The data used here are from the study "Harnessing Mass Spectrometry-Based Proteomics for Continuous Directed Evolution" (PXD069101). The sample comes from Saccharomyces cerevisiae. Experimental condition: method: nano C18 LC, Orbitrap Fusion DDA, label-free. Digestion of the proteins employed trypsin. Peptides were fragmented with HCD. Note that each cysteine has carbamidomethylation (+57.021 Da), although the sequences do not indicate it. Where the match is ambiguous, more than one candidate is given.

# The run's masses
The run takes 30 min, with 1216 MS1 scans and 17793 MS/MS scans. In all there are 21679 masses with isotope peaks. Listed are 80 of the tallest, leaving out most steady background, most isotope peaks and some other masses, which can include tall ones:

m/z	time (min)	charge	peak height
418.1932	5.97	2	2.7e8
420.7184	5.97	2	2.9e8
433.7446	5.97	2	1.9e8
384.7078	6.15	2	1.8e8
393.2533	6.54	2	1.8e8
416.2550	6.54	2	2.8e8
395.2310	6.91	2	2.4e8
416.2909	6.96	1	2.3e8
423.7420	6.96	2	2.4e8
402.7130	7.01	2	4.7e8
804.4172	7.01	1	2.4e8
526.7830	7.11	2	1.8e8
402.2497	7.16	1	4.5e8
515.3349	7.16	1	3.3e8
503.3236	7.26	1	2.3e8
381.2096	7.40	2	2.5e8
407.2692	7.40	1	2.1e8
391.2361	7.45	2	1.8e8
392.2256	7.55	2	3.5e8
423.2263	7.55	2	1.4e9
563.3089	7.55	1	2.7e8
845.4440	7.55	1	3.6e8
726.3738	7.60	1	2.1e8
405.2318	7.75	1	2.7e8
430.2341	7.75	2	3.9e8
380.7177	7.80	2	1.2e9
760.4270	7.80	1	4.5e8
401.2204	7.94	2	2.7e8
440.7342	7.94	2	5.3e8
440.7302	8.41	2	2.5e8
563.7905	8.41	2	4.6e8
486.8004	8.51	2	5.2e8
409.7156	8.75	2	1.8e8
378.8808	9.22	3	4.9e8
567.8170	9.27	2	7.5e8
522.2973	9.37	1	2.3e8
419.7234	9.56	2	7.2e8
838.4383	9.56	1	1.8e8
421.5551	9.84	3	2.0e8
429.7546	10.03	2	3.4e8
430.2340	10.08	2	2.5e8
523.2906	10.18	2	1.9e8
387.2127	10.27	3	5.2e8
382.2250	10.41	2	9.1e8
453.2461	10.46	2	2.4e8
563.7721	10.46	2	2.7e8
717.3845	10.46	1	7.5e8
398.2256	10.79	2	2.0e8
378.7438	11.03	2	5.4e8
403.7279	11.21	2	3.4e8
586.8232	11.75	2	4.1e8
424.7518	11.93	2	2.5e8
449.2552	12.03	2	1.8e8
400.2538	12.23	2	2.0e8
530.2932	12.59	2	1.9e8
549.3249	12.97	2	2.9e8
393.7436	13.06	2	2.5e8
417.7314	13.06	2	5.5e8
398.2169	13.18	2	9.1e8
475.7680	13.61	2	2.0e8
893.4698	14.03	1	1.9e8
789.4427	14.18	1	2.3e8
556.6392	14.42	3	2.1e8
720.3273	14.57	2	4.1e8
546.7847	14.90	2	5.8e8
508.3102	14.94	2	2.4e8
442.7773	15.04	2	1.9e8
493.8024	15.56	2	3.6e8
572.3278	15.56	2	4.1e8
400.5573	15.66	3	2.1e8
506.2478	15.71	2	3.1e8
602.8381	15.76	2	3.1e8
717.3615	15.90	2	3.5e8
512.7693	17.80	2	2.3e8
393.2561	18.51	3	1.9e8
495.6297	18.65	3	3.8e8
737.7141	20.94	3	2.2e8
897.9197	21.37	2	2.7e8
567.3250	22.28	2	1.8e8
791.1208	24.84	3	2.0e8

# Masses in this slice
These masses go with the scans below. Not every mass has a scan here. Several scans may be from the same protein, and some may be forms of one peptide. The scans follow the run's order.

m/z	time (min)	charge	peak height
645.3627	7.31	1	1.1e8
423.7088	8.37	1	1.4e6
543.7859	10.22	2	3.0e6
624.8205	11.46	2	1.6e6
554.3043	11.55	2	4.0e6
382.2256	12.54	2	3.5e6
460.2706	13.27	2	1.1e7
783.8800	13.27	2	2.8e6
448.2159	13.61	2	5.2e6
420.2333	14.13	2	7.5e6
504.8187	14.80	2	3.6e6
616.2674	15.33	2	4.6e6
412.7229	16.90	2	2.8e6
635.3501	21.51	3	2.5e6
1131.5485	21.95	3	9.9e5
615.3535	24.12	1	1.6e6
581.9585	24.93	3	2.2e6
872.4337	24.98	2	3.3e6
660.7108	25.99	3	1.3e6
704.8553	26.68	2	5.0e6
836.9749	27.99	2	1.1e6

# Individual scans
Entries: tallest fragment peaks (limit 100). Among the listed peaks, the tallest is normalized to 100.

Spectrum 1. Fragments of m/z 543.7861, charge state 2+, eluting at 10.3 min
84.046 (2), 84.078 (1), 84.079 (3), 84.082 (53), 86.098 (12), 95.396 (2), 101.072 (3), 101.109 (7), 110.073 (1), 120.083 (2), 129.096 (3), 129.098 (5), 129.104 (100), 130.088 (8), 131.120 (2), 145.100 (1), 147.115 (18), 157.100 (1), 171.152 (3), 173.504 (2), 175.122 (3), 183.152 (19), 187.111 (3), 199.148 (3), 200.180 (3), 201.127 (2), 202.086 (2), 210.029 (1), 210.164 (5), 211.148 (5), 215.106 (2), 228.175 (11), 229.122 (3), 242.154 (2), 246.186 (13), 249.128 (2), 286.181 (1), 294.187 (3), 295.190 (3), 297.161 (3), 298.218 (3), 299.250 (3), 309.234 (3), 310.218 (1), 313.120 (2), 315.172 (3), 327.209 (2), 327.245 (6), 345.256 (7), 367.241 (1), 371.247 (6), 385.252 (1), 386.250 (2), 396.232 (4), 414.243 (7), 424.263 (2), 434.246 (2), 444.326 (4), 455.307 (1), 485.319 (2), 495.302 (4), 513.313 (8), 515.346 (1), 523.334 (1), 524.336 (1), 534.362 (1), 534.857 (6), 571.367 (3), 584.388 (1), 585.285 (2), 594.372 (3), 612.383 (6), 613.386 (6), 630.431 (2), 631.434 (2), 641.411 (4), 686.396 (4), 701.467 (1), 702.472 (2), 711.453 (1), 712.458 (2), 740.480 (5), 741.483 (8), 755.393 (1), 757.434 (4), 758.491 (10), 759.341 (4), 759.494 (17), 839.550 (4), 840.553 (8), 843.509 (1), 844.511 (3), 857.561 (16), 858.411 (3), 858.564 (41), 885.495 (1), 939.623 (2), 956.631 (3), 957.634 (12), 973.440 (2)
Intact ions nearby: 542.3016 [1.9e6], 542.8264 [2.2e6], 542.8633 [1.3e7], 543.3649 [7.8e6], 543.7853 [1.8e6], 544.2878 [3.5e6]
Best candidate: SNQADSLPVR 90%
Protein: Acireductone dioxygenase (ADI1, Q03677)
Peaks accounted for:
L/I immonium 86.098
y3 371.247
y7 757.434
y6 686.396
Q immonium 101.072
y5 571.367
y1 175.122
b2 202.086
y8-18^2+ 434.246
Q-17 immonium 84.046
b3-17 313.120
y8 885.495

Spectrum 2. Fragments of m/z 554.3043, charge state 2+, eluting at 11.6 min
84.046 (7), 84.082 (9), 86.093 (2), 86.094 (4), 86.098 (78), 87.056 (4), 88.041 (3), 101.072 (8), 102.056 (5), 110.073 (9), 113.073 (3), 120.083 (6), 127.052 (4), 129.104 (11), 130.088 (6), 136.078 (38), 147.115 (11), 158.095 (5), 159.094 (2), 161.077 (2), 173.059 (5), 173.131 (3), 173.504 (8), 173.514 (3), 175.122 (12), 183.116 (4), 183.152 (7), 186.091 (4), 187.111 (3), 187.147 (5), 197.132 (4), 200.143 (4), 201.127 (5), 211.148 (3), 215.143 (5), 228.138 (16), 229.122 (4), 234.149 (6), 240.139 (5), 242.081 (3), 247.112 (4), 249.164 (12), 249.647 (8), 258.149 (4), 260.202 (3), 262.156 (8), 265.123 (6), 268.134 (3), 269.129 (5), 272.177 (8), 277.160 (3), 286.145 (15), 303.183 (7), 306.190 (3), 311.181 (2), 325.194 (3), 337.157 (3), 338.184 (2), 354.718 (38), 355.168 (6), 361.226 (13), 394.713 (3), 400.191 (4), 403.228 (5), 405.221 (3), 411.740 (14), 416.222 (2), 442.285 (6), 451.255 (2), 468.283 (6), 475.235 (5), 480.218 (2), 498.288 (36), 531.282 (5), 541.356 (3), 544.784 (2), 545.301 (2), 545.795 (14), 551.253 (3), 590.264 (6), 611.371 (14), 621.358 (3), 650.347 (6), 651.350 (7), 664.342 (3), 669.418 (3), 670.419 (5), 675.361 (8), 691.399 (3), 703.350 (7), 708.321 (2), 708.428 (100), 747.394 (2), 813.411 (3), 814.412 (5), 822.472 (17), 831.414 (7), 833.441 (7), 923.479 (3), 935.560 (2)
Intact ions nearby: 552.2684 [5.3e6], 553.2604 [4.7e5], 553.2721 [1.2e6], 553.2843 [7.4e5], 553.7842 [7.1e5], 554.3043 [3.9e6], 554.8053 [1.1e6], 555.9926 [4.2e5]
Best candidate: GDLNPIHVSR 99%
Protein: Fatty acid synthase subunit beta (FAS1, P07149)
Peaks accounted for:
y6 708.428
L/I immonium 86.098
y6^2+ 354.718
y4 498.288
y7 822.472
int(LN) 228.138
b3 286.145
precursor-17^2+ 545.795
y7^2+ 411.740
y5 611.371
y3 361.226
y1 175.122
H immonium 110.073
y2 262.156
int(PI-28) 183.152
y8^2+ 468.283
int(DL-28) 201.127
y1-17 158.095
b2 173.059
y7-17^2+ 403.228
N immonium 87.056
b4 400.191
int(DL) 229.122
a3 258.149
int(LN-28) 200.143
b3-18 268.134
int(VS) 187.111
y6-17 691.399
int(PI) 211.148
int(LNP) 325.194
y5^2+ 306.190
D immonium 88.041
precursor-18^2+ 545.301
b7 747.394
b5-17 480.218
y8 935.560

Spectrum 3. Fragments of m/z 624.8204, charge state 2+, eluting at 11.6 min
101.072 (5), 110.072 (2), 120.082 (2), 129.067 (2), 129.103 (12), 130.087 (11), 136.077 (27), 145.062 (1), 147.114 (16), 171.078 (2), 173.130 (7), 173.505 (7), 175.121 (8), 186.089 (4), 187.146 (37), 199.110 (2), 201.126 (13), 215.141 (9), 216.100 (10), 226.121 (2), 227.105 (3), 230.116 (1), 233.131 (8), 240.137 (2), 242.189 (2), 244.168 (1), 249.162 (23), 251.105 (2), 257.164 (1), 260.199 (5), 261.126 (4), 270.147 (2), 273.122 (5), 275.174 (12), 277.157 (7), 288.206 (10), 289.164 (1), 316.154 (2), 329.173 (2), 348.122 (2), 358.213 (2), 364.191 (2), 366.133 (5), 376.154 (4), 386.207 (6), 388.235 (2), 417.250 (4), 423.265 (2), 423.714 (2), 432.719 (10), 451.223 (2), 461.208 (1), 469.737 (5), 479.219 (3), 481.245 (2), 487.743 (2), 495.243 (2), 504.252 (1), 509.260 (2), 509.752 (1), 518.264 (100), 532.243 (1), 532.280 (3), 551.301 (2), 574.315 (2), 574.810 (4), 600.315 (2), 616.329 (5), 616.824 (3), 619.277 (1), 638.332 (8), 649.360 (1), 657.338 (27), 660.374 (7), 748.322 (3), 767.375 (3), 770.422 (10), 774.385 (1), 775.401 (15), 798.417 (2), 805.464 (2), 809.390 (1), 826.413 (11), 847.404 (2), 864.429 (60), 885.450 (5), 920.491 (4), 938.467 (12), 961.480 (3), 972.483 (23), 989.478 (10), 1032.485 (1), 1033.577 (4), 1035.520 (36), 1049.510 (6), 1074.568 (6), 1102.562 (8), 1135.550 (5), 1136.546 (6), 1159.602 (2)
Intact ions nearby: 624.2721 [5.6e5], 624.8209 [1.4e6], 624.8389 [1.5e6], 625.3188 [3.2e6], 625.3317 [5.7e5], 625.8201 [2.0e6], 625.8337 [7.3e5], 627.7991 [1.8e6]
Best candidate: IYSDLPQQER 99%
Protein: ATP-dependent RNA helicase eIF4A (TIF1, P10081)
Peaks accounted for:
y5 657.338
Y immonium 136.077
a2 249.162
y8 972.483
y6 770.422
y1 175.121
b2 277.157
y9 M+1 1136.546
y7 885.450
y9 1135.550
Q immonium 101.072
b4 479.219
y5^2+ 329.173
a4 451.223
b3 364.191
b4-18 461.208

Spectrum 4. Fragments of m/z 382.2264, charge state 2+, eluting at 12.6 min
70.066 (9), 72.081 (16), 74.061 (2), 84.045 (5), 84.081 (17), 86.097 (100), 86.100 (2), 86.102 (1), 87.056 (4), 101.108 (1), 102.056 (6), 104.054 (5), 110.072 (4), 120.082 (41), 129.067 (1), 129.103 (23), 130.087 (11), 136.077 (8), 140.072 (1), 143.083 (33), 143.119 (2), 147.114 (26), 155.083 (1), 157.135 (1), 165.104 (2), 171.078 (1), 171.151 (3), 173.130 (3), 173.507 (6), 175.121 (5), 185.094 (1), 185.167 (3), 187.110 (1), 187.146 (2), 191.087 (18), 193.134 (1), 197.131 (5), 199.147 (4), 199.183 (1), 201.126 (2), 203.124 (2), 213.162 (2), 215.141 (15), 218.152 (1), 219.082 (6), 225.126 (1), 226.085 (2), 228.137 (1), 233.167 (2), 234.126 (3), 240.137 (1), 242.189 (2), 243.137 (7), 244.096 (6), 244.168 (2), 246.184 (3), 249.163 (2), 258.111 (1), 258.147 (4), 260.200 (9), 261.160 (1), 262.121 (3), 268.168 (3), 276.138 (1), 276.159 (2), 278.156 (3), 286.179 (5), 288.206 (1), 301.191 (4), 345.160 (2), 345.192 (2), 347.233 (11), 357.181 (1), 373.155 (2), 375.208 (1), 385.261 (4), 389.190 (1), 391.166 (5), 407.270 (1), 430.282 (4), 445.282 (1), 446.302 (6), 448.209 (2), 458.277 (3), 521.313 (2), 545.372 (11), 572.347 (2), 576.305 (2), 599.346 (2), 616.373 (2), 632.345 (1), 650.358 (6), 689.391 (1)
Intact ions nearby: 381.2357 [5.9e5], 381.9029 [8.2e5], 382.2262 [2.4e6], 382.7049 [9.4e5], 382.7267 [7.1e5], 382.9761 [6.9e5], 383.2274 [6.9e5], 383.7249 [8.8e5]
Best candidate: MSATLLK 75%
Protein: Threonine dehydratase, mitochondrial (ILV1, P00927), if the peptide is right
Peaks accounted for:
L/I immonium 86.097
y1 147.114
y1-18 129.103
a2 191.087
K-17 immonium 84.081
y1-17 130.087
y5 545.372
y2 260.200
b2 219.082
b4 391.166
M immonium 104.054
int(ATL) 286.179
int(ATL-18) 268.168
a3 262.121
T immonium 74.061
b4-18 373.155
y2-18 242.189
K immonium 101.108

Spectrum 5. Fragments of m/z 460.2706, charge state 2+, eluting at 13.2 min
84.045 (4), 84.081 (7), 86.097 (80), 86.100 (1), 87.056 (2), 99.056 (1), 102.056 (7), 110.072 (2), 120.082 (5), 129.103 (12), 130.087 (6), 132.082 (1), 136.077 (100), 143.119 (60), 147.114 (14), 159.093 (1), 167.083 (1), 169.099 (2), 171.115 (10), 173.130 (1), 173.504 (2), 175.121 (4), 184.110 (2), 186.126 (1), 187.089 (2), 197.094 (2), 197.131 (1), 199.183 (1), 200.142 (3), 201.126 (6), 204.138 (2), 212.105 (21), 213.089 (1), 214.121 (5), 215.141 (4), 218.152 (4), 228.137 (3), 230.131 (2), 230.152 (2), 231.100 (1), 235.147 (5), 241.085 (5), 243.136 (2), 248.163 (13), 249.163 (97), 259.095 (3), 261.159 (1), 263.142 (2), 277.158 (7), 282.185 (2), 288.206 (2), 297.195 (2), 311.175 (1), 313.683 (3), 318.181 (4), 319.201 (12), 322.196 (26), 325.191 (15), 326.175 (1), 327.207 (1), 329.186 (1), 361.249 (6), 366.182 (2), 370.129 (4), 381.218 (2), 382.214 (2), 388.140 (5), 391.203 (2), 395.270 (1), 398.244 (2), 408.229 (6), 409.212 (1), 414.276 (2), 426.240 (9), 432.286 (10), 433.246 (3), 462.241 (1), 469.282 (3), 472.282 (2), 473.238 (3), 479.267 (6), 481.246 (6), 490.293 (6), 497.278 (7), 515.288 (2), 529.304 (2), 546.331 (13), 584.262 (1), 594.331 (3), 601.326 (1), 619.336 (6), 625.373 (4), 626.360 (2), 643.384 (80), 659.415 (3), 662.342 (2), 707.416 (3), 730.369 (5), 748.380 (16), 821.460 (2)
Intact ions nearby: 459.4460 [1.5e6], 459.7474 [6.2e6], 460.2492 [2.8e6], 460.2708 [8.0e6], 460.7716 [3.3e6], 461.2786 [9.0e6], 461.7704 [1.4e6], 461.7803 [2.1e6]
Best candidate: YIPNLTAK 99%
Protein: Fatty acid synthase subunit beta (FAS1, P07149)
Peaks accounted for:
Y immonium 136.077
a2 249.163
L/I immonium 86.097
y6 643.384
y6^2+ 322.196
int(PN) 212.105
int(IPN) 325.191
y1 147.114
y5 546.331
y3 319.201
y1-18 129.103
y4 432.286
int(PNLT) 426.240
K-17 immonium 84.081
int(PNLTA) 497.278
b2 277.158
y2-17 201.126
y1-17 130.087
y6-18 625.373
y2 218.152
int(LT) 215.141
y6-17^2+ 313.683
y2-18 200.142
int(NL) 228.137
y6-17 626.360
y5-17 529.304
int(PN-28) 184.110
y4-18 414.276
N immonium 87.056
int(NLT-18) 311.175
int(LT-18) 197.131
int(NLT) 329.186

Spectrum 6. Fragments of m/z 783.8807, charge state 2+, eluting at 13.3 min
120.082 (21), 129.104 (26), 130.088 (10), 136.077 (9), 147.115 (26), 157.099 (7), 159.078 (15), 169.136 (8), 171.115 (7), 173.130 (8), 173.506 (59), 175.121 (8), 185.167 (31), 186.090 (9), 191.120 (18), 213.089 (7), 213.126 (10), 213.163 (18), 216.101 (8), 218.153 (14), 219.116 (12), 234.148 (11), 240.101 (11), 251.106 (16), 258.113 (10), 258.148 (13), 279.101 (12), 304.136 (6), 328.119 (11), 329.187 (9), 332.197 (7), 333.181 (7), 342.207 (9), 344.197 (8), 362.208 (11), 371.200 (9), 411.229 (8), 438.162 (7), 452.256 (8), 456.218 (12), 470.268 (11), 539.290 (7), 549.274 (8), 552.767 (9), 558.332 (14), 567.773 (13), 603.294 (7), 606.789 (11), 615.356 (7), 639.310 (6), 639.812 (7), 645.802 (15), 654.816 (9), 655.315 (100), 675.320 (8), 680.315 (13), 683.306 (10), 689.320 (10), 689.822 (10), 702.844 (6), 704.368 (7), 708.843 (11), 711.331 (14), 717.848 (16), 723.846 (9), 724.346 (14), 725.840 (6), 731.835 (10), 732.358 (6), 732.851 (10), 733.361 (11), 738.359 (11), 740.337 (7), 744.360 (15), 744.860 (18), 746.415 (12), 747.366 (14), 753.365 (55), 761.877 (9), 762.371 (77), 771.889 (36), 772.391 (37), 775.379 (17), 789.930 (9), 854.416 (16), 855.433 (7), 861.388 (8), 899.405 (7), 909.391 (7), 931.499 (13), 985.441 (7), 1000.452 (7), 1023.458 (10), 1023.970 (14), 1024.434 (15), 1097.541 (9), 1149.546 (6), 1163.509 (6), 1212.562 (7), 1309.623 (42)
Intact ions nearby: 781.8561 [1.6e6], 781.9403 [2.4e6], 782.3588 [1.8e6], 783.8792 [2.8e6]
Best candidate: TGVPDDKWEQTYK 99%
Protein: Fatty acid synthase subunit beta (FAS1, P07149)
Peaks accounted for:
y10^2+ 655.315
y10 1309.623
y1-18 129.104
y1 147.115
precursor-17^2+ 775.379
y6 854.416
b2 159.078
b3 258.148
int(PDDK) 456.218
y9^2+ 606.789
y12^2+ 733.361
int(PDD) 328.119
y1-17 130.088
y8 1097.541
Y immonium 136.077
y3 411.229
y8^2+ 549.274
y4 539.290
y9 1212.562

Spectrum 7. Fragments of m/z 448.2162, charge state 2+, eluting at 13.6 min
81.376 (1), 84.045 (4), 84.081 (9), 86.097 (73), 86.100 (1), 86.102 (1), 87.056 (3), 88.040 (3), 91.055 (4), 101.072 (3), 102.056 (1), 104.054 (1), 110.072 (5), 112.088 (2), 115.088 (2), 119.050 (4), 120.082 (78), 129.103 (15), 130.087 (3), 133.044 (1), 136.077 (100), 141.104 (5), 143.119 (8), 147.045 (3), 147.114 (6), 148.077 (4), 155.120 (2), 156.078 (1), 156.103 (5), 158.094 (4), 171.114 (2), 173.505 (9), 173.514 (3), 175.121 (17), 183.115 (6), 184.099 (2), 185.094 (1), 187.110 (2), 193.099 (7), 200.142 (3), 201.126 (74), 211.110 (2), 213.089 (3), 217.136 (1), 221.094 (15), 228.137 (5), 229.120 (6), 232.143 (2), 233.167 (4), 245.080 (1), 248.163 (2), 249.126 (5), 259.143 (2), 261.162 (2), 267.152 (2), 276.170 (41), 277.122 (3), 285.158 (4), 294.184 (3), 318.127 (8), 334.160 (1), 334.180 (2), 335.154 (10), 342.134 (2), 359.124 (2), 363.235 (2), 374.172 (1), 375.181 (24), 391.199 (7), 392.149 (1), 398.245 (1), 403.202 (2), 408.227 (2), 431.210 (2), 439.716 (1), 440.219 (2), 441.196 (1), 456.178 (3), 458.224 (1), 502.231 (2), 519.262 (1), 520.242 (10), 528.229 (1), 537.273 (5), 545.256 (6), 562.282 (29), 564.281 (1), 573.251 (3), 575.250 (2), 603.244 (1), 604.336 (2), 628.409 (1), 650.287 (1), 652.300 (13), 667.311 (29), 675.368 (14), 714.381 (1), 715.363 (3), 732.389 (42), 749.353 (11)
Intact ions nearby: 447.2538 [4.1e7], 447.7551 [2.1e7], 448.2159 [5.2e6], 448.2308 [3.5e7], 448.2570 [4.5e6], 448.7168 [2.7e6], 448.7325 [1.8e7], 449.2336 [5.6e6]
Best candidate: DIFEDTR 98%
Protein: Threonine dehydratase, mitochondrial (ILV1, P00927)
Peaks accounted for:
F immonium 120.082
a2 201.126
L/I immonium 86.097
y2 276.170
y5 667.311
y1 175.121
y4 520.242
y3 391.199
b2 229.120
int(FE-28) 249.126
y1-17 158.094
int(IF-28) 233.167
E-18 immonium 84.045
int(FE) 277.122
a1 88.040
y2-17 259.143
int(IF) 261.162
y4-18 502.231
R-17 immonium 112.088
b2-18 211.110
int(FED) 392.149
int(ED) 245.080
y5-17 650.287
y5^2+ 334.160
E immonium 102.056
y3-17 374.172

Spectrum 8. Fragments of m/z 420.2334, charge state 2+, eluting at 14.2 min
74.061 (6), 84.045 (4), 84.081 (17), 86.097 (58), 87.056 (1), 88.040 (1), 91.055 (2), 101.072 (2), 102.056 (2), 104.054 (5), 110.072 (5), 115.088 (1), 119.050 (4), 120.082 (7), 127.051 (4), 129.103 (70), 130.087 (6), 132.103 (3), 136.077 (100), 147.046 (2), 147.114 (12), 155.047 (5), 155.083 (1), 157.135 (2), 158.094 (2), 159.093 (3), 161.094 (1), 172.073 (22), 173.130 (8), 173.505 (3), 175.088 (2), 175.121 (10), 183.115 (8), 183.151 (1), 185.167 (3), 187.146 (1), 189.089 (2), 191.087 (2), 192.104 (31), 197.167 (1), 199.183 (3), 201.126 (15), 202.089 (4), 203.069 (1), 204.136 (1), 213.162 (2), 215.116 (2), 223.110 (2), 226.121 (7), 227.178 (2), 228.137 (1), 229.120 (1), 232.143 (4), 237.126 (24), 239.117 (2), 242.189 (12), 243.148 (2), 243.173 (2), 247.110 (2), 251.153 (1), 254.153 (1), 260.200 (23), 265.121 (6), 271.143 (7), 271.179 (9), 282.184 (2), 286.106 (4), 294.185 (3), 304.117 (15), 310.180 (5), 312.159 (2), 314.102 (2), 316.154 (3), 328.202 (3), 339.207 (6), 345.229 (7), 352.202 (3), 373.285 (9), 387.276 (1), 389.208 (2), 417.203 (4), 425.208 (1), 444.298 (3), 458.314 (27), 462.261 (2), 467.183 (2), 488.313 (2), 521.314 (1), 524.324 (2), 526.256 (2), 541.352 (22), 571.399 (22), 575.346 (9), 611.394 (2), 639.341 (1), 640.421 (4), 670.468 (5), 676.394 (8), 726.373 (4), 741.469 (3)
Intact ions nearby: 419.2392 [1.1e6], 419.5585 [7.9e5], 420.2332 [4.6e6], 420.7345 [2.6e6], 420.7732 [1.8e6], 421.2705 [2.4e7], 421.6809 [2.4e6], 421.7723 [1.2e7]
Best candidate: LSLTDYK 99%
Protein: ATP-dependent RNA helicase HCA4 (HCA4, P20448) (or a close relative)
Peaks accounted for:
Y immonium 136.077
y1-18 129.103
L/I immonium 86.097
K-17 immonium 84.081
b2 201.126
y1 147.114
a2 173.130
b2-18 183.115
y1-17 130.087
T immonium 74.061
y2 310.180
int(SLTD) 417.203
y6 726.373
y4 526.256
D immonium 88.040
y5 639.341
y3 425.208

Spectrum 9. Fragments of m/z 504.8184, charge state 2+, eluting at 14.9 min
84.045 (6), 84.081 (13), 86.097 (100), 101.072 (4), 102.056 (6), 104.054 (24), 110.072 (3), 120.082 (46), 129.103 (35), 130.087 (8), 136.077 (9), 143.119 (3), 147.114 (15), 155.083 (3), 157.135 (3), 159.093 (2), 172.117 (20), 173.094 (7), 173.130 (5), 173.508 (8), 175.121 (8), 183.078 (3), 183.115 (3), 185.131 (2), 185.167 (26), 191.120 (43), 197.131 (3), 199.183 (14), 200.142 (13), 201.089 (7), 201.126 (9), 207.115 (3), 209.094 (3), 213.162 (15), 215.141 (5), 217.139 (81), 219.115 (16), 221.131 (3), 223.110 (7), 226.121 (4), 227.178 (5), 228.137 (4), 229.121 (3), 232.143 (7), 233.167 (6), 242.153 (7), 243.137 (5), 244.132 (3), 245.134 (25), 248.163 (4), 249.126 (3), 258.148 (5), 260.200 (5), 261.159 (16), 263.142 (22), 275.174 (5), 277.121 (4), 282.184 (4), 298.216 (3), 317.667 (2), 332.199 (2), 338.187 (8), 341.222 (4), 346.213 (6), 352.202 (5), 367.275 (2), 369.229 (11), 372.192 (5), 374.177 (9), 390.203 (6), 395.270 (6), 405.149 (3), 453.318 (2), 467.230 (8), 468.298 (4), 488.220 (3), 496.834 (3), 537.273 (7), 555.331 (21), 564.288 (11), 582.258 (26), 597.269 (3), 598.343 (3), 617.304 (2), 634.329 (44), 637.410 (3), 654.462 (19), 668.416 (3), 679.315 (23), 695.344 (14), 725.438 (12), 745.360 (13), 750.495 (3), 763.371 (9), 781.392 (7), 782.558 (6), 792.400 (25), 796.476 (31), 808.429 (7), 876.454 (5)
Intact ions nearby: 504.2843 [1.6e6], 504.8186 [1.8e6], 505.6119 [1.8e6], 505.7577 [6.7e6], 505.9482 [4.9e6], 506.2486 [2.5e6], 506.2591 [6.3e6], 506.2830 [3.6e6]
Best candidate: VLAGISVPPR 99%
Protein: Threonine dehydratase, mitochondrial (ILV1, P00927)
Peaks accounted for:
L/I immonium 86.097
y8 796.476
a2 185.167
y5 555.331
b2 213.162
y7 725.438
y3 369.229
y1 175.121
int(LAG) 242.153
y3-17 352.202
int(GIS) 258.148
y4 468.298
b4 341.222
y6 668.416

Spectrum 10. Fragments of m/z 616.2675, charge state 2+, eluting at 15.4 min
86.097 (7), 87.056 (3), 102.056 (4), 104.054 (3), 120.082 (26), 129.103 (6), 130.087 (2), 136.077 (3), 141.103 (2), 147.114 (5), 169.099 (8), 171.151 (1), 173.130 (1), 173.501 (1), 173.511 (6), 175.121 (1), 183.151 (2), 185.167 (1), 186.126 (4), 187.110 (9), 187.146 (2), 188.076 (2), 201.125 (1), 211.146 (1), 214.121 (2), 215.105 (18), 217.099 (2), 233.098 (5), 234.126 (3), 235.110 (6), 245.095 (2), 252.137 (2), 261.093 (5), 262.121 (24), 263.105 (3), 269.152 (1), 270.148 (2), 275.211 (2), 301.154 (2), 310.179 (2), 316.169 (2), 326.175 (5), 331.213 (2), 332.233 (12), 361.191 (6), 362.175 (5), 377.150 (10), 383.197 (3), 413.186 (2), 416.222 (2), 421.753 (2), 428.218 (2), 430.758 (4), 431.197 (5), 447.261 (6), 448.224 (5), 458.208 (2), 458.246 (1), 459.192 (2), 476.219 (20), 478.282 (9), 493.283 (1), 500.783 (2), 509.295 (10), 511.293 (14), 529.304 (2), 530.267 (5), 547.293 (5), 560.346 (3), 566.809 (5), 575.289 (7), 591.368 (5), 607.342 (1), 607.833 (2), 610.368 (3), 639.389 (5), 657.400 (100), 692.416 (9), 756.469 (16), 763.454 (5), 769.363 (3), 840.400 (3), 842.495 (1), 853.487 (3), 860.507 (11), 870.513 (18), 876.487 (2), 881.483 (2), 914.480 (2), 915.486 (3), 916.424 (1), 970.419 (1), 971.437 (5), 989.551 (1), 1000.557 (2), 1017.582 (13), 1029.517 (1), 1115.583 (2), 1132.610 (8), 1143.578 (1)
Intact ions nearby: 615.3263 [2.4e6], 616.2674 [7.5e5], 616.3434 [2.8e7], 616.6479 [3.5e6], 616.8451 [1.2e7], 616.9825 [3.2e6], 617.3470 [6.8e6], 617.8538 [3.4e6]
Best candidate: MEMACDALYK 90%
Protein: Pyruvate dehydrogenase E1 component subunit alpha, mitochondrial (PDA1, P16387)
Peaks accounted for:
L/I immonium 86.097
y1-18 129.103
b2 261.093
y1 147.114
a2 233.098
y8 971.437
E immonium 102.056
M immonium 104.054
y7 840.400
Y immonium 136.077
y6 769.363
y1-17 130.087
y2 310.179

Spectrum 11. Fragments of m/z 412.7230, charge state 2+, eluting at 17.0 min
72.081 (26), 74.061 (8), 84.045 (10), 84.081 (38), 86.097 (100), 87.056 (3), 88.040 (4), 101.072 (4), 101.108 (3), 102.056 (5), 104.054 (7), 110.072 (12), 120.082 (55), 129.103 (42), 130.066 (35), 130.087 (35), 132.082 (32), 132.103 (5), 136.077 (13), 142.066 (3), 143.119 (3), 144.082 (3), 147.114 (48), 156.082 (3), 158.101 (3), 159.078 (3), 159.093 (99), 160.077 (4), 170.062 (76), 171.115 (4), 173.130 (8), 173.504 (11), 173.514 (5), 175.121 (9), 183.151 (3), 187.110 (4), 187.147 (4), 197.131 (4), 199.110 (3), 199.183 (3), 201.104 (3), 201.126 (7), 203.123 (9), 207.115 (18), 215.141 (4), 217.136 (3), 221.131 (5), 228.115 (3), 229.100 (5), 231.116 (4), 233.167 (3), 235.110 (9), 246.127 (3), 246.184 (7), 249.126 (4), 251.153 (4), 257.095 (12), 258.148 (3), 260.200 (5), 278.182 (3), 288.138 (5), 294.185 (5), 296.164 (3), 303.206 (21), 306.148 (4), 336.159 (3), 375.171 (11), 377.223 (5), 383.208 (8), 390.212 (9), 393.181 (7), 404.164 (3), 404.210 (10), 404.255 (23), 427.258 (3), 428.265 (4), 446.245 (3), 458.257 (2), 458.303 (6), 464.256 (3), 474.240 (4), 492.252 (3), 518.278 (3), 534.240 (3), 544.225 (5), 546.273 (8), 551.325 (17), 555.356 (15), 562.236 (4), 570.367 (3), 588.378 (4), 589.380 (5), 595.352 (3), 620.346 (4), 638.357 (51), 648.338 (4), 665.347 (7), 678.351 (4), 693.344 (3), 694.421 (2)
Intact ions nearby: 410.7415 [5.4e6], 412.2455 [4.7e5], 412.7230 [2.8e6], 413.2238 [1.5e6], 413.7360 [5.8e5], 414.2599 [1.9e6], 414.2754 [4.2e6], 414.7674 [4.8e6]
Best candidate: WSFTGVK 99%
Protein: Heat shock protein homolog SSE2 (SSE2, P32590)
Peaks accounted for:
W immonium 159.093
F immonium 120.082
y6 638.357
y1 147.114
y1-18 129.103
K-17 immonium 84.081
y1-17 130.087
V immonium 72.081
y4 404.255
y3 303.206
y5 551.325
precursor-17^2+ 404.210
T immonium 74.061
int(SFTG) 393.181
y2 246.184
int(FTG-18) 288.138
int(FTG) 306.148
y6-18 620.346
int(SFT) 336.159
a2 246.127
K immonium 101.108
int(TGV) 258.148

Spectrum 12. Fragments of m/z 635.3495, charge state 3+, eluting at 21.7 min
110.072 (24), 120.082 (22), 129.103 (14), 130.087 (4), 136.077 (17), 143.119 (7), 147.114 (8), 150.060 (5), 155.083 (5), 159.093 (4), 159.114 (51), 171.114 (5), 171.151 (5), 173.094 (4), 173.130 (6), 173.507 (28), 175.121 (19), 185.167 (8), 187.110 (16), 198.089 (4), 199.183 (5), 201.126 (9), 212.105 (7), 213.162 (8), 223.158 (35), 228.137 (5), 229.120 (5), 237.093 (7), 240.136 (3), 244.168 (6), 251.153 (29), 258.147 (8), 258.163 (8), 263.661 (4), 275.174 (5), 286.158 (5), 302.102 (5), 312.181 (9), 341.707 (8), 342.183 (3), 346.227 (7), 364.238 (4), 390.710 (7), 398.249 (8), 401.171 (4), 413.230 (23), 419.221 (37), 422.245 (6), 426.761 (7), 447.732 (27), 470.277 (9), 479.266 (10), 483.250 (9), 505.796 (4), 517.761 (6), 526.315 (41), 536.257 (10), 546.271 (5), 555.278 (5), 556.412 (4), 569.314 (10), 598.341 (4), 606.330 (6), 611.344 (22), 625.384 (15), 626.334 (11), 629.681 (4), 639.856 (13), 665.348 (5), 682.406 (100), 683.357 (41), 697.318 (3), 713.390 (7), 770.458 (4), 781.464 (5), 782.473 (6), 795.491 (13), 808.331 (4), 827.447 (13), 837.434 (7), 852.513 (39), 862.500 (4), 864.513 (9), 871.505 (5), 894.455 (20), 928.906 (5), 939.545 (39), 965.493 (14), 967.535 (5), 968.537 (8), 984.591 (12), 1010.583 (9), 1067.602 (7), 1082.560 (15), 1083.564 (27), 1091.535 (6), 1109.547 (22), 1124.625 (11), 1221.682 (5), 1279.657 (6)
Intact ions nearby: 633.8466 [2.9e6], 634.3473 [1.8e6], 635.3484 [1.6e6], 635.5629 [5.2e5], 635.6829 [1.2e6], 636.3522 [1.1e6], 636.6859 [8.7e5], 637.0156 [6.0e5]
Best candidate: HILDFGPGGASGLGVLTHR 99%
Protein: Fatty acid synthase subunit beta (FAS1, P07149)
Peaks accounted for:
y6 682.406
y4 526.315
b6 683.357
y9 939.545
y8 852.513
b8^2+ 419.221
a2 223.158
b2 251.153
b9^2+ 447.732
H immonium 110.072
y3 413.230
b12 1109.547
y13^2+ 611.344
F immonium 120.082
b9 894.455
y1 175.121
y5 625.384
b10 965.493
y7 795.491
y14^2+ 639.856
y17^2+ 827.447
y12 1124.625
b5 626.334
b4 479.266
int(LD-28) 201.126
y9^2+ 470.277
b10^2+ 483.250
y2 312.181
y10 1010.583
int(SGL) 258.147
y6^2+ 341.707
y7^2+ 398.249
int(VL-28) 185.167
int(VL) 213.162
b7^2+ 390.710
y8^2+ 426.761
b3-18 346.227
int(GL-28) 143.119
y11 1067.602
int(GPG) 212.105
y15^2+ 713.390
b8 837.434
b14 1279.657
b12-18 1091.535
b11-18^2+ 517.761
int(GP) 155.083
int(LD) 229.120
b12-18^2+ 546.271
b6-18 665.348
y13 1221.682
int(GL) 171.114
int(GLG) 228.137
b12^2+ 555.278
y4^2+ 263.661
y10^2+ 505.796
b3 364.238
a5 598.341
b4^2+ 240.136
b6^2+ 342.183

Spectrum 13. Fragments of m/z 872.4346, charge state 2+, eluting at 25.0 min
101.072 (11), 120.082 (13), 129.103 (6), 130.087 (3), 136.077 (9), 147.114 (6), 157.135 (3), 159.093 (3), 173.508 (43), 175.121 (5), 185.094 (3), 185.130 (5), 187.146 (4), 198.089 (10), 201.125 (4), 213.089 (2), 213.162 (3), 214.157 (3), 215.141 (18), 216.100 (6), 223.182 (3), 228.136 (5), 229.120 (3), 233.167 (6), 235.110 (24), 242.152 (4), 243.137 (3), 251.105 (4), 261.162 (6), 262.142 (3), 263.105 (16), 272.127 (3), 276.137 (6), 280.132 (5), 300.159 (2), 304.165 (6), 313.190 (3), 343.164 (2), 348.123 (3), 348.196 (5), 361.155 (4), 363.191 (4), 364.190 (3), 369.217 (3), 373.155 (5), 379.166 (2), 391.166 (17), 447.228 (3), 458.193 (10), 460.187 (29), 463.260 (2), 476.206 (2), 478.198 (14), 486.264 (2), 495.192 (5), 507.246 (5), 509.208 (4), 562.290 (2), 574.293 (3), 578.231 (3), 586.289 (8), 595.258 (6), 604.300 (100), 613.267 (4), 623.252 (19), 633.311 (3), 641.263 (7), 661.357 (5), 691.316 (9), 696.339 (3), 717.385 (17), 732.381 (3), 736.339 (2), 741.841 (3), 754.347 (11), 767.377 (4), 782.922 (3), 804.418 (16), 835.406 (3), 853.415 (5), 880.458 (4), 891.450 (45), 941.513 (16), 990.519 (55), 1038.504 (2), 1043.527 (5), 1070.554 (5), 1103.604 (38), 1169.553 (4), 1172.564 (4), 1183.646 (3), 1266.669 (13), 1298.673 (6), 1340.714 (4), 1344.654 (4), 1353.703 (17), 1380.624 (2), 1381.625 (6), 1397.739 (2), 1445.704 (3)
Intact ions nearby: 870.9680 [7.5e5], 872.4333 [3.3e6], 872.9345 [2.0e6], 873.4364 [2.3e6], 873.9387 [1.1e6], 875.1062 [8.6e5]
Best candidate: DFQSYIVSSLPGSTDK 99%
Protein: Cytochrome b-c1 complex subunit 1, mitochondrial (COR1, P07256)
Peaks accounted for:
y6 604.300
y10 990.519
y9 891.450
y11 1103.604
b4-18 460.187
a2 235.110
b5-18 623.252
y7 717.385
y13 1353.703
b3 391.166
b2 263.105
y8 804.418
b4 478.198
y12 1266.669
F immonium 120.082
Q immonium 101.072
b6 754.347
int(QS-18) 198.089
int(PGSTD) 458.193
Y immonium 136.077
y6-18 586.289
b5 641.263
int(QS) 216.100
y1 147.114
int(FQ) 276.137
y1-18 129.103
y5 507.246
b3-18 373.155
b7 853.415
int(SL) 201.125
y3 363.191
int(SY) 251.105
a5 613.267
int(QSY-18) 361.155
y14-18^2+ 732.381
int(SYI) 364.190
y1-17 130.087
int(IV) 213.162
y2 262.142
b7-18 835.406
int(SYIV) 463.260
b6-18 736.339
int(PGST) 343.164
int(QSY) 379.166

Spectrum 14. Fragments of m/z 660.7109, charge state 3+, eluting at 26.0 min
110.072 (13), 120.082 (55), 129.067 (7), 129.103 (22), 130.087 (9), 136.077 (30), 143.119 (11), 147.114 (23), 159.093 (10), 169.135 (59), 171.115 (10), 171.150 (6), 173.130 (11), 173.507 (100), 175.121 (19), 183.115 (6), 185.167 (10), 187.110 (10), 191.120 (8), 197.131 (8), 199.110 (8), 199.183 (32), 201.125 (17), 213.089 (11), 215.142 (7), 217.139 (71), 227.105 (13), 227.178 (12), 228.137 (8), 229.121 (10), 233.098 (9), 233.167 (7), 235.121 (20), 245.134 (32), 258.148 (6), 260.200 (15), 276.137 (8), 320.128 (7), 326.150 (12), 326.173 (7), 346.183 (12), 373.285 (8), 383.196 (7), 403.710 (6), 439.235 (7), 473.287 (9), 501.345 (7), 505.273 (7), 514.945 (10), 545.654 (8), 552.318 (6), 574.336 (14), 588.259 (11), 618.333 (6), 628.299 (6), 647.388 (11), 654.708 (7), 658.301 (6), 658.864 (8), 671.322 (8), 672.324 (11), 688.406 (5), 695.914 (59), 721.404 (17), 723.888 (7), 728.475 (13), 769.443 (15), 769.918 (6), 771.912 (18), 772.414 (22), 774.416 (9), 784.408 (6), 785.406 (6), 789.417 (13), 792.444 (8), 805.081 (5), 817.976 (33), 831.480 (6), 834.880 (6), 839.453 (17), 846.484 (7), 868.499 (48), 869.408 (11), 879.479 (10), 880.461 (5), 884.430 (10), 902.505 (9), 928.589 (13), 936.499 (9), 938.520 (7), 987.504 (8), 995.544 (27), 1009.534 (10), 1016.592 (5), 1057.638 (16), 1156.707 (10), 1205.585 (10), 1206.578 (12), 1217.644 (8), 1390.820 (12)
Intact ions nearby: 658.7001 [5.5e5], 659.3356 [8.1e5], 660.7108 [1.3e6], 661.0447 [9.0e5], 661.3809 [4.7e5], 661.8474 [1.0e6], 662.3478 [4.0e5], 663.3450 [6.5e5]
Best candidate: LMTPFPHVETVNIQLLK 99%
Protein: Tricalbin-1 (TCB1, Q12466)
Peaks accounted for:
a2 217.139
y12^2+ 695.914
F immonium 120.082
y15^2+ 868.499
y14^2+ 817.976
b2 245.134
y1 147.114
y1-18 129.103
y9 1057.638
y13^2+ 769.443
y2 260.200
H immonium 110.072
y8 928.589
y6 728.475
y12 1390.820
b3 346.183
y11^2+ 647.388
y10 1156.707
y1-17 130.087
y14^3+ 545.654
y3 373.285
precursor-18^3+ 654.708
y4 501.345
b7-18^2+ 403.710

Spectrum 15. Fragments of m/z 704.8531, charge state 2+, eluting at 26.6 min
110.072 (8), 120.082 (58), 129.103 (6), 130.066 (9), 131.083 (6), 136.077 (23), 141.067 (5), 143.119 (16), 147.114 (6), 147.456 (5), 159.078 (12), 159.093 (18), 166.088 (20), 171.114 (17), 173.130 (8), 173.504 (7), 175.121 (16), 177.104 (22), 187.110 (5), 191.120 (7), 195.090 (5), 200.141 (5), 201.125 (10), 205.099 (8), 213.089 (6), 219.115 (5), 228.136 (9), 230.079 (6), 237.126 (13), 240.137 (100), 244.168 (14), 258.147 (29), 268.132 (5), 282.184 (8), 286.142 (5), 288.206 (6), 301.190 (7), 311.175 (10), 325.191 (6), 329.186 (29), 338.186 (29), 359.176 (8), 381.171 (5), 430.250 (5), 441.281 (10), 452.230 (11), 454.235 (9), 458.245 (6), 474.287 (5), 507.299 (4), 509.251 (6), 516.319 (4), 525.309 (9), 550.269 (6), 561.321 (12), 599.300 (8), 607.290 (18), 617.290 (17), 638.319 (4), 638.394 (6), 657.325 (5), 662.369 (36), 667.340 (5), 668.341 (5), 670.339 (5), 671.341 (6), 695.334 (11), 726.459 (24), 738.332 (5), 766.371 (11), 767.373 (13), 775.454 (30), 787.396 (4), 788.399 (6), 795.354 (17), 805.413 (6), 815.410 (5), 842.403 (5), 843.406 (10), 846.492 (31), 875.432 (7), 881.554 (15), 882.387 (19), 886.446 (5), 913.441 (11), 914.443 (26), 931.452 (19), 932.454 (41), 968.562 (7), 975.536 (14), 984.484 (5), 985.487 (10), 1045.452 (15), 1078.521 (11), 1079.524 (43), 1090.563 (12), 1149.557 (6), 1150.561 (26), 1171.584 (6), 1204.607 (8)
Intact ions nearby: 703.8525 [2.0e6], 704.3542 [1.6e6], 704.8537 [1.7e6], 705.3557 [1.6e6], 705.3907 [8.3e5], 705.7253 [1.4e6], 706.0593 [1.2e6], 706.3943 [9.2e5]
Best candidate: GFNDEAITSWLR 99%
Protein: Eukaryotic translation initiation factor 3 subunit A (RPG1, P38249)
Peaks accounted for:
F immonium 120.082
y5 662.369
y7 846.492
y6 775.454
a2 177.104
W immonium 159.093
y1 175.121
y8 975.536
y9 1090.563
y4 561.321
b2 205.099
y10 1204.607
y2 288.206
y3 474.287
y11-18^2+ 667.340

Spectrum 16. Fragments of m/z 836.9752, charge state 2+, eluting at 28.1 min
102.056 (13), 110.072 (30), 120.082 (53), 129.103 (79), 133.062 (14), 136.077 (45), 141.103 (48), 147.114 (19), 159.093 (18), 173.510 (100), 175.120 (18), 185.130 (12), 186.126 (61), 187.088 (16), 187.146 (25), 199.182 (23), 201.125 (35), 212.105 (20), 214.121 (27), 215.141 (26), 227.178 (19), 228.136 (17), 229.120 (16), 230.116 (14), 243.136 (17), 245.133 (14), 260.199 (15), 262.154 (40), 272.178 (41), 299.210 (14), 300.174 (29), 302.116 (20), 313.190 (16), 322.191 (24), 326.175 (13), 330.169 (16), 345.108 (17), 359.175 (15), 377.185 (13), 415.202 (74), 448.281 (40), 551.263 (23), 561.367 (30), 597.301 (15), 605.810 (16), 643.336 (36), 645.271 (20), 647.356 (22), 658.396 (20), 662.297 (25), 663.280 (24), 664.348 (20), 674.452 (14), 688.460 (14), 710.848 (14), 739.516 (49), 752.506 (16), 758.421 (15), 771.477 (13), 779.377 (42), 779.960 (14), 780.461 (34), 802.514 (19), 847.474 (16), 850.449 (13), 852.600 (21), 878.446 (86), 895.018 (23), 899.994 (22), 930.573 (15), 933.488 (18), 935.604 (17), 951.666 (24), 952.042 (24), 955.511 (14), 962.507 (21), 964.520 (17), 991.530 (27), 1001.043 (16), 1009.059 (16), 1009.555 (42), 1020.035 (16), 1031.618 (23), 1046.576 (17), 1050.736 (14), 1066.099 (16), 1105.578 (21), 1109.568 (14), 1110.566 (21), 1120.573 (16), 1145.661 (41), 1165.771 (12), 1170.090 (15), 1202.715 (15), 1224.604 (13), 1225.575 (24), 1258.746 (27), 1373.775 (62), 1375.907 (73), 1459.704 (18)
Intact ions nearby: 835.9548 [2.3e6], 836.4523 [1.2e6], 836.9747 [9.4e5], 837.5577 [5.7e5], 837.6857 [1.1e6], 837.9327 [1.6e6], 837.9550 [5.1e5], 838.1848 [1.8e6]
Best candidate: IWDLNTQQIISTLK 99%
Protein: Probable di- and tripeptidase DUG2 (DUG2, P38149)
Peaks accounted for:
y1-18 129.103
b3 415.202
y12 1373.775
y10 1145.661
a2 272.178
y4 448.281
y5 561.367
b2 300.174
y11 1258.746
y9 1031.618
y1 147.114
y7 802.514
W immonium 159.093
y2 260.199
y8 930.573
y6 674.452

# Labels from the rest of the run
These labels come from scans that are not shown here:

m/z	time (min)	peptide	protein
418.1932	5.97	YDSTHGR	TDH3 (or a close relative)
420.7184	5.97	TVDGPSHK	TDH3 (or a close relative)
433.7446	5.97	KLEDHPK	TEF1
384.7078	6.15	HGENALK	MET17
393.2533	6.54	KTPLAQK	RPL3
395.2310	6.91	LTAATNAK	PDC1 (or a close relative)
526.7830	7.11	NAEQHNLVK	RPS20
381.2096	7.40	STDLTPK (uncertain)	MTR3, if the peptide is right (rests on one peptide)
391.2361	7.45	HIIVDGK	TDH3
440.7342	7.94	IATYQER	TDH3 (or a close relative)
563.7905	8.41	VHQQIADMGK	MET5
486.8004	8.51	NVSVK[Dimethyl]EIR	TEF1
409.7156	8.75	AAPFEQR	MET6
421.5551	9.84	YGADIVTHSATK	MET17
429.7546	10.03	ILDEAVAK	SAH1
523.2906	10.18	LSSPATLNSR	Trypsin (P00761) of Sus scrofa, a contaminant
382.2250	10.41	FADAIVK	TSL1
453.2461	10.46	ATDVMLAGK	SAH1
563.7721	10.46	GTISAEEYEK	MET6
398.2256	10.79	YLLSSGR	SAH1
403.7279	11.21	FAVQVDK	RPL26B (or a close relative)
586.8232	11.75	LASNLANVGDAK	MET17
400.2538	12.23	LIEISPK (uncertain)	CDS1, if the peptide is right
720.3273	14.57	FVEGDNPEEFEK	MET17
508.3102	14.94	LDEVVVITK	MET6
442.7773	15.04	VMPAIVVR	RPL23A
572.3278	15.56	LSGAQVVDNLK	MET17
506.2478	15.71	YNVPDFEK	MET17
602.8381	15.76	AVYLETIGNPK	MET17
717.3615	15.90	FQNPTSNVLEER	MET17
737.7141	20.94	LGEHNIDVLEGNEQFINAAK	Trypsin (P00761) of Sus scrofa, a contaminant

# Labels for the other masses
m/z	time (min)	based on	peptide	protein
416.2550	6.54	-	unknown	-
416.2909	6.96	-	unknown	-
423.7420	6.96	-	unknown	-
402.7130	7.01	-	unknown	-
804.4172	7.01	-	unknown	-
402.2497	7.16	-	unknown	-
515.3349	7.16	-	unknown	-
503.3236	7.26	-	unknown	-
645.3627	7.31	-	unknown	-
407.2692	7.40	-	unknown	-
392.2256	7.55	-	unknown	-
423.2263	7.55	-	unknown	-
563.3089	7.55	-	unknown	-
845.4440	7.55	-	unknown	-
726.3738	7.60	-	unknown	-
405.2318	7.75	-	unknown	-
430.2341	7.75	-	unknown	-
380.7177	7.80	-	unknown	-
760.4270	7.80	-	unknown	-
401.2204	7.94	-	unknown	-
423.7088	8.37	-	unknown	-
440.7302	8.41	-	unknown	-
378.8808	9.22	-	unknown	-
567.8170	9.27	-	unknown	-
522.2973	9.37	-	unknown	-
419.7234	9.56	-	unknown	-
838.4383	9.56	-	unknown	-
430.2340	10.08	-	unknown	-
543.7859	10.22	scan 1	SNQADSLPVR	ADI1
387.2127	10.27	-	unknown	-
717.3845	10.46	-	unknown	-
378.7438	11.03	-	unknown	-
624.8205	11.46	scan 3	IYSDLPQQER	TIF1
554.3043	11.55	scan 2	GDLNPIHVSR	FAS1
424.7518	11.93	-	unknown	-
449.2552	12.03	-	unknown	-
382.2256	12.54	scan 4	MSATLLK (uncertain)	ILV1, if the peptide is right
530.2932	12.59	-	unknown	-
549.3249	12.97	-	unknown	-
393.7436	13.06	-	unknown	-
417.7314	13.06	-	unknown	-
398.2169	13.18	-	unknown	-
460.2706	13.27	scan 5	YIPNLTAK	FAS1
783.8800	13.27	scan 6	TGVPDDKWEQTYK	FAS1
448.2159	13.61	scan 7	DIFEDTR	ILV1
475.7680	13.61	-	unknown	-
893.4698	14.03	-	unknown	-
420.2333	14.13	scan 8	LSLTDYK	HCA4 (or a close relative)
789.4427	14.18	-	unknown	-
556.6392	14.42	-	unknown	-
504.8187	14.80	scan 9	VLAGISVPPR	ILV1
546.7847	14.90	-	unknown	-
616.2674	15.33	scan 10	MEMACDALYK	PDA1
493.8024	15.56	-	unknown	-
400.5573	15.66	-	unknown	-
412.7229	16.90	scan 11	WSFTGVK	SSE2
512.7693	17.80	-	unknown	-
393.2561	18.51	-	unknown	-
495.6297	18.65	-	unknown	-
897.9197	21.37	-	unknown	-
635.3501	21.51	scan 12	HILDFGPGGASGLGVLTHR	FAS1
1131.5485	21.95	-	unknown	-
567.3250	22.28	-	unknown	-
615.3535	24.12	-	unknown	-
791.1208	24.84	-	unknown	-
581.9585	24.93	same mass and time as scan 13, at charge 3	DFQSYIVSSLPGSTDK	COR1
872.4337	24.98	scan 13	DFQSYIVSSLPGSTDK	COR1
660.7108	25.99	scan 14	LMTPFPHVETVNIQLLK	TCB1
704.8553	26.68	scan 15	GFNDEAITSWLR	RPG1
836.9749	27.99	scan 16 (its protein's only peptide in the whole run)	IWDLNTQQIISTLK	DUG2 (rests on one peptide)

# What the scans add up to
- Scans 2, 5, 6 and 12: 4 peptides of Fatty acid synthase subunit beta (FAS1, P07149). These scans cover residues 500-518, 825-837, 1558-1567 and 2010-2017 of its 2051 residues.
- Scans 7 and 9: 2 peptides of Threonine dehydratase, mitochondrial (ILV1, P00927). These scans cover residues 326-332 and 536-545 of its 576 residues. Scan 4 may belong here too.